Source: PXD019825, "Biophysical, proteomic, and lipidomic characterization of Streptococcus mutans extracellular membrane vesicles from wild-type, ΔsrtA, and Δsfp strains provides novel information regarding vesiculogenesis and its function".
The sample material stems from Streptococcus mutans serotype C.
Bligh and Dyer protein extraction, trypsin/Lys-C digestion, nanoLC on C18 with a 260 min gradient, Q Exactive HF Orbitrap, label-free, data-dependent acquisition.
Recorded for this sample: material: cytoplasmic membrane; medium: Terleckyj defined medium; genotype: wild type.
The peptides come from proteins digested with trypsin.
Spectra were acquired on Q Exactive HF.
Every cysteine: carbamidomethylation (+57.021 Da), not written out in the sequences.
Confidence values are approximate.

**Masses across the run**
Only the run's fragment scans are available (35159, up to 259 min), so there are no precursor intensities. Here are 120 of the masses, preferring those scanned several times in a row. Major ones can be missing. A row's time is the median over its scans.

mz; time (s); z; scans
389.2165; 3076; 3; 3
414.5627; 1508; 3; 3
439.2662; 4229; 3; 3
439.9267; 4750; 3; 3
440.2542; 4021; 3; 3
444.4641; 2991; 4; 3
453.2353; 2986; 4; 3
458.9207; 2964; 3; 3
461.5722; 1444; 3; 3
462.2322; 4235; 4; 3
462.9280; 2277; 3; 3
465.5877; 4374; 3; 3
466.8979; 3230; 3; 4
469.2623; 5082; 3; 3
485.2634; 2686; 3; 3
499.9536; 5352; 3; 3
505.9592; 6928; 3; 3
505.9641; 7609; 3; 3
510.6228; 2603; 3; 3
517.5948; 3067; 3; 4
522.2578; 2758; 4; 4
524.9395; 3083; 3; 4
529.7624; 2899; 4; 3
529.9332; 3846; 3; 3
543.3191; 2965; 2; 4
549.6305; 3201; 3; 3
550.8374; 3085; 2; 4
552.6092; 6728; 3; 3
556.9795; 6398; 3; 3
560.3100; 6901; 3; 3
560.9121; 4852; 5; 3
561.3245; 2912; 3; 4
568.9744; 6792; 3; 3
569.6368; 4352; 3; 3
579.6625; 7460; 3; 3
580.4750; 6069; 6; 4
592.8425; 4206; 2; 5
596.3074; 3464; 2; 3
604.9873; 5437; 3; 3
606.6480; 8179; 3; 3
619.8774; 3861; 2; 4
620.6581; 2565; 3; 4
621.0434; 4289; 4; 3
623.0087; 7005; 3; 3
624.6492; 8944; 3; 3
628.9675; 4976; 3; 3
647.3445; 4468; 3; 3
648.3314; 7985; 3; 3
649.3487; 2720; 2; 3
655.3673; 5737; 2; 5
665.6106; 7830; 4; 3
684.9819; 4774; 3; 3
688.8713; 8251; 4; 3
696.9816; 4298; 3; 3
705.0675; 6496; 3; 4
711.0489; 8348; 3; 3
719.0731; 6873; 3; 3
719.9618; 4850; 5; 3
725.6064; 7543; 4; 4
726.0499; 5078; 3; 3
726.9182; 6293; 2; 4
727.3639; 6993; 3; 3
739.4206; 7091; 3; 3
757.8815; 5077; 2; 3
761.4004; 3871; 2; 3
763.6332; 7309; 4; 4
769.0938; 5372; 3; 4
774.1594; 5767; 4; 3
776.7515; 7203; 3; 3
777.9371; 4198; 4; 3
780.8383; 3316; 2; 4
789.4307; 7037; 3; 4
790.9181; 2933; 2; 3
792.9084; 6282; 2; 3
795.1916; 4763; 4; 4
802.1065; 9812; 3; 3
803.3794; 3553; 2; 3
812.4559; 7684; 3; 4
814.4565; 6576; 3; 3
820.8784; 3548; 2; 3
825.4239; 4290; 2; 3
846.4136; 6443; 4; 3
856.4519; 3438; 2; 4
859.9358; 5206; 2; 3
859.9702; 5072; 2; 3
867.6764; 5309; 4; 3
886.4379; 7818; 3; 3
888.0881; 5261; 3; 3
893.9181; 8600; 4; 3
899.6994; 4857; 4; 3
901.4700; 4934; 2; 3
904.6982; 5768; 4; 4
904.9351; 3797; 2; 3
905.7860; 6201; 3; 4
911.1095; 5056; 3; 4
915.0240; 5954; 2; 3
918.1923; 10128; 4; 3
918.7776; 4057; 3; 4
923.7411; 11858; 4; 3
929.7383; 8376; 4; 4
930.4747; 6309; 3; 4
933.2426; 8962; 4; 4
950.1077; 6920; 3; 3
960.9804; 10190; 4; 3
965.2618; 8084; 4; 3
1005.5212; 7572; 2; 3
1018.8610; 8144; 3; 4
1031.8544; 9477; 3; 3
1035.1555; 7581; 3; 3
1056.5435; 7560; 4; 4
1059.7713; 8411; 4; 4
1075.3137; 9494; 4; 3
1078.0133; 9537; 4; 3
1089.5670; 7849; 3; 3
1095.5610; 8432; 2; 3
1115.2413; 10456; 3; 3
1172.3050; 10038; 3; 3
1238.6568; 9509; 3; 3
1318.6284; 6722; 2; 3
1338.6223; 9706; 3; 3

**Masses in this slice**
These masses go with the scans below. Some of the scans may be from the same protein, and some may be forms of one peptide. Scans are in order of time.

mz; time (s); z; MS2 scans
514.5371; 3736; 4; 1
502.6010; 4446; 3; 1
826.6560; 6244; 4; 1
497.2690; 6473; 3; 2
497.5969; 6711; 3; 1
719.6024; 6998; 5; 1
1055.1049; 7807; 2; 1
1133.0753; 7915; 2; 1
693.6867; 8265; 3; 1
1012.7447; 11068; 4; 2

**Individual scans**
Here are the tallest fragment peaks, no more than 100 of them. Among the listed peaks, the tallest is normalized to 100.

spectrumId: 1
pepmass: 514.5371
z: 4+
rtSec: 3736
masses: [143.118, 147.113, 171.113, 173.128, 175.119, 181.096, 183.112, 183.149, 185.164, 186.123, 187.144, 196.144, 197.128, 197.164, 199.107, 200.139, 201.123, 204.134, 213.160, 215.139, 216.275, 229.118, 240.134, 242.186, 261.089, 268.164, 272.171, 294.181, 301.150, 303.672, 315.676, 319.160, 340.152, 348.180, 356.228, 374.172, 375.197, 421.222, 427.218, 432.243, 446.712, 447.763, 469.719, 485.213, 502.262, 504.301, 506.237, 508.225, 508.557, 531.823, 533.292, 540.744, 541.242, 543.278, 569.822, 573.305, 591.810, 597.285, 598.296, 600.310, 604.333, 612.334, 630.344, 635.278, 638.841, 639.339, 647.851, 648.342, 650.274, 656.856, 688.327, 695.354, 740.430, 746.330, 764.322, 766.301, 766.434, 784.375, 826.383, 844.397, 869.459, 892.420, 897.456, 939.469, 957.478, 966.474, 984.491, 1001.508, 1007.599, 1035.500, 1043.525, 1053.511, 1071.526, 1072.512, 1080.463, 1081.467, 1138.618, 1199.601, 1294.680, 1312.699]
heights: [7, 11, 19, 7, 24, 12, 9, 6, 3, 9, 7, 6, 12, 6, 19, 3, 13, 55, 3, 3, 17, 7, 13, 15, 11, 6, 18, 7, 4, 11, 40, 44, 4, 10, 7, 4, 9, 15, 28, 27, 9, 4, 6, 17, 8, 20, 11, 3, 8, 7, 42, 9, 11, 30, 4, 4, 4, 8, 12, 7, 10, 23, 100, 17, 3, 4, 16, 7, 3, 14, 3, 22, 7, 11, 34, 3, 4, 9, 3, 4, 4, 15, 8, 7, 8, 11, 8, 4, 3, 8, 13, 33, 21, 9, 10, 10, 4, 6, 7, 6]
Matched peaks: 147.113 y(1), 204.134 y(2), 319.160 y(3), 432.243 y(4), 533.292 y(5), 630.344 y(6), 315.676 y(6)(2+), 242.186 b(2), 356.228 b(3), 740.430 b(6), 447.763 b(8)(2+), 1007.599 b(9), 504.301 b(9)(2+), 569.822 b(10)(2+), 1312.699 b(12), 656.856 b(12)(2+), 186.123 y(2)-H2O, 301.150 y(3)-H2O, 612.334 y(6)-H2O, 604.333 b(11)-H2O(2+), 1294.680 b(12)-H2O, 647.851 b(12)-H2O(2+), 648.342 b(12)-NH3(2+), 268.164 PGL internal, 427.218 PTID internal
First choice: IKNIDRPGLMSSLPTIDGK (confidence 99%)
Source protein: Phosphate acyltransferase (plsX, Q8DWL9)
Likely co-fragmented peptide: LDEKMELLGMKEEMAER, 4+, precursor 513.75. Ions: 175.119 y(1), 229.118 b(2), 375.197 y(3), 506.237 y(4), 635.278 y(5), 764.322 y(6), 892.420 y(7)

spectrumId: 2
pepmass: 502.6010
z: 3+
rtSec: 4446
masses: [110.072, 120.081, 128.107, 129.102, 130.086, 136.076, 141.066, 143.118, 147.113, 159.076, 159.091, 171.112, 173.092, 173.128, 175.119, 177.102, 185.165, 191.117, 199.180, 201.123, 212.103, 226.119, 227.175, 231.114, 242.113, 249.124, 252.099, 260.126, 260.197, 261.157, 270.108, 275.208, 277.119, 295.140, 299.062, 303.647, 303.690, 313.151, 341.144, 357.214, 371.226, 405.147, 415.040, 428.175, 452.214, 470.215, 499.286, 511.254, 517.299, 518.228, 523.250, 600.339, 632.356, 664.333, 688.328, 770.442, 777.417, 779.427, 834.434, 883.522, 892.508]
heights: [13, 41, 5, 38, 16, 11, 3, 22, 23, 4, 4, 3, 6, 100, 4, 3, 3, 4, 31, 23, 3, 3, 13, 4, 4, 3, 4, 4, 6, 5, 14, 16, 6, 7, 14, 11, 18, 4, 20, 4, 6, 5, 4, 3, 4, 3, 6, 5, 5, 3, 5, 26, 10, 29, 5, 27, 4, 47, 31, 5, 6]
Matched peaks: 147.113 y(1), 260.197 y(2), 517.299 y(4), 664.333 y(5), 777.417 y(6), 834.434 y(7), 201.123 b(2), 129.102 y(1)-H2O, 130.086 y(1)-NH3, 371.226 y(3)-NH3, 499.286 y(4)-H2O, 600.339 y(5)-CH4SO, 770.442 y(7)-CH4SO, 883.522 y(8)-CH4SO, 173.128 a(2), 405.147 M[Oxidation]EQ internal, 518.228 IM[Oxidation]EQ internal
First choice: SIEGTALGIM[Oxidation]EQLK (confidence 99%)
Source protein: Phosphate acyltransferase (plsX, Q8DWL9)

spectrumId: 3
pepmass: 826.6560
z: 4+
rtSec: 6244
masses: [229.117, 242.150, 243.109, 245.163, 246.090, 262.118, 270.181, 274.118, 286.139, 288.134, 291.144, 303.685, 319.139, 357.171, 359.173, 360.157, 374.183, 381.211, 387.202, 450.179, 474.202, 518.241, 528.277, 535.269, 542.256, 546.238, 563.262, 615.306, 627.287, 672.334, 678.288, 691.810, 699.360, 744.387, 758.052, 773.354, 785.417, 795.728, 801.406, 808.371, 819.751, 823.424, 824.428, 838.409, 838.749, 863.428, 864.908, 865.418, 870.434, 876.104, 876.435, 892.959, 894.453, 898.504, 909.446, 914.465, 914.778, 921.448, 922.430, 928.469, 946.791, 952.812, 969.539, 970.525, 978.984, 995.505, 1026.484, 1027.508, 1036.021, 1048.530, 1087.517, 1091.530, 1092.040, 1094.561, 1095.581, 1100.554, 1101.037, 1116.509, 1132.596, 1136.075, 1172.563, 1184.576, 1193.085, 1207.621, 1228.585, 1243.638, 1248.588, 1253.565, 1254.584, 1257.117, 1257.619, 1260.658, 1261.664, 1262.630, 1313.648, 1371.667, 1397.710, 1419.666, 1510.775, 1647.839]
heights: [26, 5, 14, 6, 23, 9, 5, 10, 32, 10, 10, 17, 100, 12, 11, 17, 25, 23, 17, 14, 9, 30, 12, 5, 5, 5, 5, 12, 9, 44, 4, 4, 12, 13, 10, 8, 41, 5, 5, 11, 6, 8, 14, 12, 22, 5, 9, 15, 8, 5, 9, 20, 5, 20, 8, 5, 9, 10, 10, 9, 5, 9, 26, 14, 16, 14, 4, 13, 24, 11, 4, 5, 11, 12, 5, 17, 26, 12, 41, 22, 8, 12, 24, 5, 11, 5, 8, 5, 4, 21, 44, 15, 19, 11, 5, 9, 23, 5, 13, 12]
Matched peaks: 381.211 y(3), 528.277 y(4), 615.306 y(5), 672.334 y(6), 785.417 y(7), 898.504 y(8), 969.539 y(9), 1132.596 y(10), 1260.658 y(11), 1397.710 y(12), 699.360 y(12)(2+), 1510.775 y(13), 1647.839 y(14), 824.428 y(14)(2+), 892.959 y(15)(2+), 928.469 y(16)(2+), 978.984 y(17)(2+), 1036.021 y(18)(2+), 1100.554 y(19)(2+), 1136.075 y(20)(2+), 1193.085 y(21)(2+), 795.728 y(21)(3+), 1228.585 y(22)(2+), 1257.117 y(23)(2+), 838.409 y(23)(3+), 1313.648 y(24)(2+), 876.104 y(24)(3+), 914.465 y(25)(3+), 319.139 b(3), 450.179 b(4), 563.262 b(5), 678.288 b(6), 1243.638 y(11)-NH3, 1027.508 y(18)-NH3(2+), 1091.530 y(19)-H2O(2+), 1092.040 y(19)-NH3(2+), 1184.576 y(21)-NH3(2+), 1248.588 y(23)-NH3(2+), 546.238 b(5)-NH3, 773.354 b(7)-H2O, 291.144 a(3), 535.269 a(5), 229.117 LD internal, 242.150 LGA internal, 243.109 GAN internal, 246.090 NM internal, 262.118 FN internal, 286.139 DLG internal, 359.173 NML internal, 360.157 MLD internal, 474.202 NMLD internal, 838.749 y(23)(3+) M+1, 876.435 y(24)(3+) M+1, 1257.619 y(23)(2+) M+1, 1261.664 y(11) M+1
First choice: GFNMLDLGANAENTAHHLHQYAILGSFYAK (confidence 99%)
Source protein: Phosphate acyltransferase (plsX, Q8DWL9)

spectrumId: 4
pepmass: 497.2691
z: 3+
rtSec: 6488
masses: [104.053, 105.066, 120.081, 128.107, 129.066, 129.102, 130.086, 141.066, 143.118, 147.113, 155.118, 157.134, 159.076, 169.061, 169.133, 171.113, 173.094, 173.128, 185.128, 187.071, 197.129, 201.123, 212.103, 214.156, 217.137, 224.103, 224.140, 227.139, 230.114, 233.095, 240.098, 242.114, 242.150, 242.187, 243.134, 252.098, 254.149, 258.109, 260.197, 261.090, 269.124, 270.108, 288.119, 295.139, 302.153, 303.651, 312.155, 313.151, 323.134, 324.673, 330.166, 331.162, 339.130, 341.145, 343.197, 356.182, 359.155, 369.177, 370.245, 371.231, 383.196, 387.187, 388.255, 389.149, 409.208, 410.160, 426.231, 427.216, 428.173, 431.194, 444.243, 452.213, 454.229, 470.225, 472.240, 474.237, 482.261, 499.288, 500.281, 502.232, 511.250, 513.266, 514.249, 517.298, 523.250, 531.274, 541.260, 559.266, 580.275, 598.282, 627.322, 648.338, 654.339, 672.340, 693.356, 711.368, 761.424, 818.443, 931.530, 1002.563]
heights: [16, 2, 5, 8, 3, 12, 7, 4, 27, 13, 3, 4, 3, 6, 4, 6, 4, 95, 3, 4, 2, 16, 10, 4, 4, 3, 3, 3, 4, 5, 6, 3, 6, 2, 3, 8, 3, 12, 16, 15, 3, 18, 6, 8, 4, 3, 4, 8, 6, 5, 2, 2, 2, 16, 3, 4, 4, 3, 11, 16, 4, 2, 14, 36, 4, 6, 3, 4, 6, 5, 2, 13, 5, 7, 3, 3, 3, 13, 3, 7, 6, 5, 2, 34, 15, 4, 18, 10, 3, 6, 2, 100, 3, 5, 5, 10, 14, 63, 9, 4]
Compared with scan 2, the neutral mass is about 16.00 Da lighter. Shared peaks include that scan's b(2), y(1), y(2) and y(4). Shifted by that mass: that scan's y(5) to 648.338, y(6) to 761.424, y(7) to 818.443.
Matched peaks: 147.113 y(1), 260.197 y(2), 388.255 y(3), 517.298 y(4), 648.338 y(5), 324.673 y(5)(2+), 761.424 y(6), 818.443 y(7), 931.530 y(8), 1002.563 y(9), 201.123 b(2), 330.166 b(3), 387.187 b(4), 559.266 b(6), 129.102 y(1)-H2O, 130.086 y(1)-NH3, 242.187 y(2)-H2O, 370.245 y(3)-H2O, 371.231 y(3)-NH3, 499.288 y(4)-H2O, 312.155 b(3)-H2O, 369.177 b(4)-H2O, 470.225 b(5)-H2O, 541.260 b(6)-H2O, 654.339 b(7)-H2O, 711.368 b(8)-H2O, 173.128 a(2), 531.274 a(6), 141.066 GT-H2O internal, 143.118 LG-CO internal, 157.134 AL-CO internal, 159.076 GT internal, 169.061 EG-H2O internal, 171.113 LG internal, 173.094 TA internal, 185.128 AL internal, 187.071 EG internal, 212.103 GTA-H2O internal, 214.156 QL-CO internal, 230.114 GTA internal, 233.095 ME-CO internal, 240.098 EQ-H2O internal, 242.150 QL internal, 243.134 IE internal, 258.109 EQ internal, 261.090 ME internal, 270.108 EGT-H2O internal, 288.119 EGT internal, 302.153 GIM internal, 343.197 GTAL internal, 359.155 EGTA internal, 389.149 MEQ internal, 431.194 GIME internal, 502.232 IMEQ internal, 104.053 immonium M
First choice: SIEGTALGIMEQLK (confidence 99%)
Source protein: Phosphate acyltransferase (plsX, Q8DWL9)

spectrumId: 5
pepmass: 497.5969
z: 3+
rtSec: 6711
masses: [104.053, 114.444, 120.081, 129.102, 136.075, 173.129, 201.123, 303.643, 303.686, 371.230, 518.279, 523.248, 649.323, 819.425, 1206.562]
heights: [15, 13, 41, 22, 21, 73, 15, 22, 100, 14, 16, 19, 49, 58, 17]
Compared with scan 4, the neutral mass is about 0.98 Da heavier. The peaks in common include scan 4's b(2). Shifted by that mass: that scan's y(4) to 518.279, y(5) to 649.323, y(7) to 819.425.
Matched peaks: 518.279 y(4), 649.323 y(5), 819.425 y(7), 201.123 b(2), 129.102 y(1)-H2O, 371.230 y(3)-H2O, 173.129 a(2), 104.053 immonium M
First choice: SIEGTALGIMEQ[Deamidated]LK (confidence 85%) / something unlisted (confidence 15%)
Source protein: Phosphate acyltransferase (plsX, Q8DWL9)

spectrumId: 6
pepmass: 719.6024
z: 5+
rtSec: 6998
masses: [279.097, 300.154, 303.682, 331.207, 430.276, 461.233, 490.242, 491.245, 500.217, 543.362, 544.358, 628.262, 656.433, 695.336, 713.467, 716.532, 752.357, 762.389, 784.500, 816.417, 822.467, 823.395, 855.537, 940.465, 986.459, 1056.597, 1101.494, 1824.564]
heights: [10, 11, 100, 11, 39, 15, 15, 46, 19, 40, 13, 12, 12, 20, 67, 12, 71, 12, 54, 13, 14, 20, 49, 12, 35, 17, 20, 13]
Matched peaks: 331.207 y(3), 430.276 y(4), 543.362 y(5), 656.433 y(6), 713.467 y(7), 784.500 y(8), 855.537 y(9), 500.217 b(5)-NH3, 940.465 b(10)-NH3
First choice: QASMVLGAQAVKDGKADAVLSAGNTGALLAAGLLVVGR picked at isotope +1 (confidence 50%) / QASMVLGAQAVKDGKADAVLSAGN[Deamidated]TGALLAAGLLVVGR (confidence 5%) / something unlisted (confidence 45%)
Source protein: Phosphate acyltransferase (plsX, Q8DWL9), if the peptide is right

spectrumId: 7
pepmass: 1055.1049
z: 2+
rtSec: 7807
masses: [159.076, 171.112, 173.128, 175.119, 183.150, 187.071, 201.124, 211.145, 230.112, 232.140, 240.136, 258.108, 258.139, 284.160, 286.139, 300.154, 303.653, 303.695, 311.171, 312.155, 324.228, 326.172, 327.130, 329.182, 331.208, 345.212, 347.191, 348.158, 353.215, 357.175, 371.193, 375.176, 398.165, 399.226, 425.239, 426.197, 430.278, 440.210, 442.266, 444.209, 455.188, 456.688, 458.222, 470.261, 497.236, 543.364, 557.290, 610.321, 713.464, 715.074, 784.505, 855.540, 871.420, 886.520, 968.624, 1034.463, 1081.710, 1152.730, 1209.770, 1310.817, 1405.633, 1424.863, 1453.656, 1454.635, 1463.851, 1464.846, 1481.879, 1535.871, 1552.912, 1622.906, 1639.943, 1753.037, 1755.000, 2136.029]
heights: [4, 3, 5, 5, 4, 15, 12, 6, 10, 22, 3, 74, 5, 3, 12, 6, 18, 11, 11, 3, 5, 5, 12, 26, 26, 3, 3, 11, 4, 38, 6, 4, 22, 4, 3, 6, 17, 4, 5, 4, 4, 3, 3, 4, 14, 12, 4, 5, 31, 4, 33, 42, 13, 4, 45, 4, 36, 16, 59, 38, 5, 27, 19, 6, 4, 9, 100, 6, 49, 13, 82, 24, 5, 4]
Matched peaks: 175.119 y(1), 232.140 y(2), 331.208 y(3), 430.278 y(4), 543.364 y(5), 713.464 y(7), 784.505 y(8), 855.540 y(9), 968.624 y(10), 1081.710 y(11), 1152.730 y(12), 1209.770 y(13), 1310.817 y(14), 1424.863 y(15), 1481.879 y(16), 1552.912 y(17), 1639.943 y(18), 1753.037 y(19), 187.071 b(2), 258.108 b(3), 357.175 b(4), 470.261 b(5), 557.290 b(6), 1463.851 y(16)-H2O, 1464.846 y(16)-NH3, 1535.871 y(17)-NH3, 1622.906 y(18)-NH3, 610.321 b(7)-H2O, 159.076 a(2), 230.112 a(3), 329.182 a(4), 442.266 a(5), 171.112 AV internal, 173.128 LS-CO internal, 201.124 LS internal, 286.139 DAV internal, 399.226 DAVL internal
First choice: ADAVLSAGNTGALLAAGLLVVGR (confidence 99%)
Source protein: Phosphate acyltransferase (plsX, Q8DWL9)

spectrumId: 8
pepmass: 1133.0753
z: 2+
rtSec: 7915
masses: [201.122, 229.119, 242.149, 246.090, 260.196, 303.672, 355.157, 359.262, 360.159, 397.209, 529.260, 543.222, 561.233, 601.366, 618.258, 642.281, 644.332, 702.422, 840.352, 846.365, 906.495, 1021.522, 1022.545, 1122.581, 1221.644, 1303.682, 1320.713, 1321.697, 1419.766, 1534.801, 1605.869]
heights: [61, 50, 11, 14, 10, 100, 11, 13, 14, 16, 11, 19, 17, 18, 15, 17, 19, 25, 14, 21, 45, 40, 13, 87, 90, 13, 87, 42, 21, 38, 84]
Matched peaks: 260.196 y(2), 359.262 y(3), 601.366 y(6), 702.422 y(7), 906.495 y(9), 1021.522 y(10), 1122.581 y(11), 1221.644 y(12), 1320.713 y(13), 1419.766 y(14), 1534.801 y(15), 1605.869 y(16), 229.119 b(2), 360.159 b(3), 561.233 b(5), 846.365 b(8), 1303.682 y(13)-NH3, 543.222 b(5)-H2O, 642.281 b(6)-H2O, 201.122 a(2), 246.090 MN internal
First choice: DLMNSVADVVVTDGFTGNAVLK (confidence 99%)
Source protein: Phosphate acyltransferase (plsX, Q8DWL9)

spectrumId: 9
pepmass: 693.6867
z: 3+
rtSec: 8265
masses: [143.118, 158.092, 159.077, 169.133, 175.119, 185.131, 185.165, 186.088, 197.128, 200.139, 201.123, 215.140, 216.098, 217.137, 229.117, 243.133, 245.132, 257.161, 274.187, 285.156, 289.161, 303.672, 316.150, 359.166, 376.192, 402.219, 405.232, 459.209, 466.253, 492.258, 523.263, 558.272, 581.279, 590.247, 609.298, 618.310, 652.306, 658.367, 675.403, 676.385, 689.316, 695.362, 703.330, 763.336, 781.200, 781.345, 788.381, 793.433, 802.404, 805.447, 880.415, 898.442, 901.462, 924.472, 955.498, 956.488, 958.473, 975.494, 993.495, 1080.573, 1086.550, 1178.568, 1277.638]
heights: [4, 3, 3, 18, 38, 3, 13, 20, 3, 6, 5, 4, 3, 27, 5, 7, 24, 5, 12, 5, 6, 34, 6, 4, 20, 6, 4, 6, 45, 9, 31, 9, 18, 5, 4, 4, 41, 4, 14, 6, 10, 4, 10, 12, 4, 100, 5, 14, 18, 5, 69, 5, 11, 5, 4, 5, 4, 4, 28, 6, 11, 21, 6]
Matched peaks: 175.119 y(1), 289.161 y(2), 376.192 y(3), 523.263 y(4), 652.306 y(5), 781.345 y(6), 880.415 y(7), 993.495 y(8), 1178.568 y(10), 1277.638 y(11), 245.132 b(2), 703.330 b(6), 802.404 b(7), 901.462 b(8), 958.473 b(9), 1086.550 b(10), 158.092 y(1)-NH3, 359.166 y(3)-NH3, 763.336 y(6)-H2O, 975.494 y(8)-H2O, 581.279 y(10)-NH3(2+), 788.381 y(14)-NH3(2+), 217.137 a(2), 186.088 GQ internal, 201.123 VE-CO internal, 215.140 LE-CO internal, 229.117 VE internal, 243.133 LE internal, 285.156 VGQ internal, 316.150 TDV internal, 459.209 LETD internal
First choice: IMLETDVVGQLVEEFSNR (confidence 99%)
Source protein: Phosphate acyltransferase (plsX, Q8DWL9)
Likely co-fragmented peptide: ALHDNFSIKEGLMTTIHAYTGDQMVLDGPHR, 5+, precursor 694.35. Ions: 466.253 y(4), 793.433 y(7), 898.442 b(8), 924.472 y(8)

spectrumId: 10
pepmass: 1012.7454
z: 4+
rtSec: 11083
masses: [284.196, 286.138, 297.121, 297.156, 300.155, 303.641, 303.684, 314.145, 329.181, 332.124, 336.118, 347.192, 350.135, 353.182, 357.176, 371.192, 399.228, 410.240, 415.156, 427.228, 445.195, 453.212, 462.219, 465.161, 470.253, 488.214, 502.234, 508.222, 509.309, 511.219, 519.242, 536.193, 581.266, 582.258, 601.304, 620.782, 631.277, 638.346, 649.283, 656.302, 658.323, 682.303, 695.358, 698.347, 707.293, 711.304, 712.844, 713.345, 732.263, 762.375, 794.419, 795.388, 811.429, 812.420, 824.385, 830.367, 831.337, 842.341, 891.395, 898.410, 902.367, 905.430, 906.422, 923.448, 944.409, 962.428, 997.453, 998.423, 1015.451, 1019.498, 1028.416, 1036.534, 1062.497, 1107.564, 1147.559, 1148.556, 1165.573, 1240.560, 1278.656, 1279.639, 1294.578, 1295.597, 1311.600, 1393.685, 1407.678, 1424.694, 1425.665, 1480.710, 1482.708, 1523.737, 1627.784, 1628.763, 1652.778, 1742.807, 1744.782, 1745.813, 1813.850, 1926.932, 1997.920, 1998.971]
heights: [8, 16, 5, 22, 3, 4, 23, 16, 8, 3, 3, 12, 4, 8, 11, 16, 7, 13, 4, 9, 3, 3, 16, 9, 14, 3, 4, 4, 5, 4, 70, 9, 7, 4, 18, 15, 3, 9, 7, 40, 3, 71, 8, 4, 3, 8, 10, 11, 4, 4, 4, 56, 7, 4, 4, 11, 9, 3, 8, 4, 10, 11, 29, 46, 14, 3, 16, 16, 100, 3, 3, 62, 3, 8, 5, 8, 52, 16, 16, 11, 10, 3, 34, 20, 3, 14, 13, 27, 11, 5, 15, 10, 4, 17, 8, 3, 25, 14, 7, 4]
Matched peaks: 347.192 y(3), 462.219 y(4), 519.242 y(5), 682.303 y(6), 795.388 y(7), 923.448 y(8), 1036.534 y(9), 1165.573 y(10), 1278.656 y(11), 1393.685 y(12), 1480.710 y(13), 1627.784 y(14), 1742.807 y(15), 1813.850 y(16), 1926.932 y(17), 284.196 b(3), 399.228 b(4), 601.304 b(6), 658.323 b(7), 830.367 b(9), 944.409 b(10), 1015.451 b(11), 1240.560 b(13), 1311.600 b(14), 1424.694 b(15), 1523.737 b(16), 1652.778 b(17), 329.181 y(3)-H2O, 445.195 y(4)-NH3, 905.430 y(8)-H2O, 906.422 y(8)-NH3, 1019.498 y(9)-NH3, 1147.559 y(10)-H2O, 1148.556 y(10)-NH3, 898.410 y(16)-H2O(2+), 997.453 b(11)-H2O, 998.423 b(11)-NH3, 1294.578 b(14)-NH3, 286.138 AVD internal, 297.156 APQ internal, 300.155 LAD internal, 314.145 NQA internal, 332.124 DFS-H2O internal, 336.118 YGD internal, 350.135 DFS internal, 353.182 EIQ-H2O internal, 357.176 AVDA internal, 371.192 EIQ internal, 410.240 PQAI internal, 427.228 NQAL internal, 465.161 DFSD internal, 509.309 PQAIV internal, 638.346 PQAIVE internal
First choice: IAVDAMGGDNAPQAIVEGVNQALADFSDIEIQLYGDEAK (confidence 99%)
Source protein: Phosphate acyltransferase (plsX, Q8DWL9)

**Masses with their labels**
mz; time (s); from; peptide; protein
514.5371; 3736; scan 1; IKNIDRPGLMSSLPTIDGK; plsX
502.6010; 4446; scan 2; SIEGTALGIM[Oxidation]EQLK; plsX
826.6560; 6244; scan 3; GFNMLDLGANAENTAHHLHQYAILGSFYAK; plsX
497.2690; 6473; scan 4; SIEGTALGIMEQLK; plsX
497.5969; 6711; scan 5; SIEGTALGIMEQ[Deamidated]LK; plsX
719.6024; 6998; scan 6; QASMVLGAQAVKDGKADAVLSAGNTGALLAAGLLVVGR picked at isotope +1 (uncertain); plsX, if the peptide is right
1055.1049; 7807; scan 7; ADAVLSAGNTGALLAAGLLVVGR; plsX
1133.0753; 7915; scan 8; DLMNSVADVVVTDGFTGNAVLK; plsX
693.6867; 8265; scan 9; IMLETDVVGQLVEEFSNR; plsX
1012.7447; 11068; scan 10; IAVDAMGGDNAPQAIVEGVNQALADFSDIEIQLYGDEAK; plsX

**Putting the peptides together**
- Scans 1, 2, 3, 4, 5, 7, 8, 9 and 10: 7 peptides of Phosphate acyltransferase (plsX, Q8DWL9). These scans cover residues 4-42, 92-163, 212-247 and 313-330 of its 332 residues. Scan 6 may belong here too.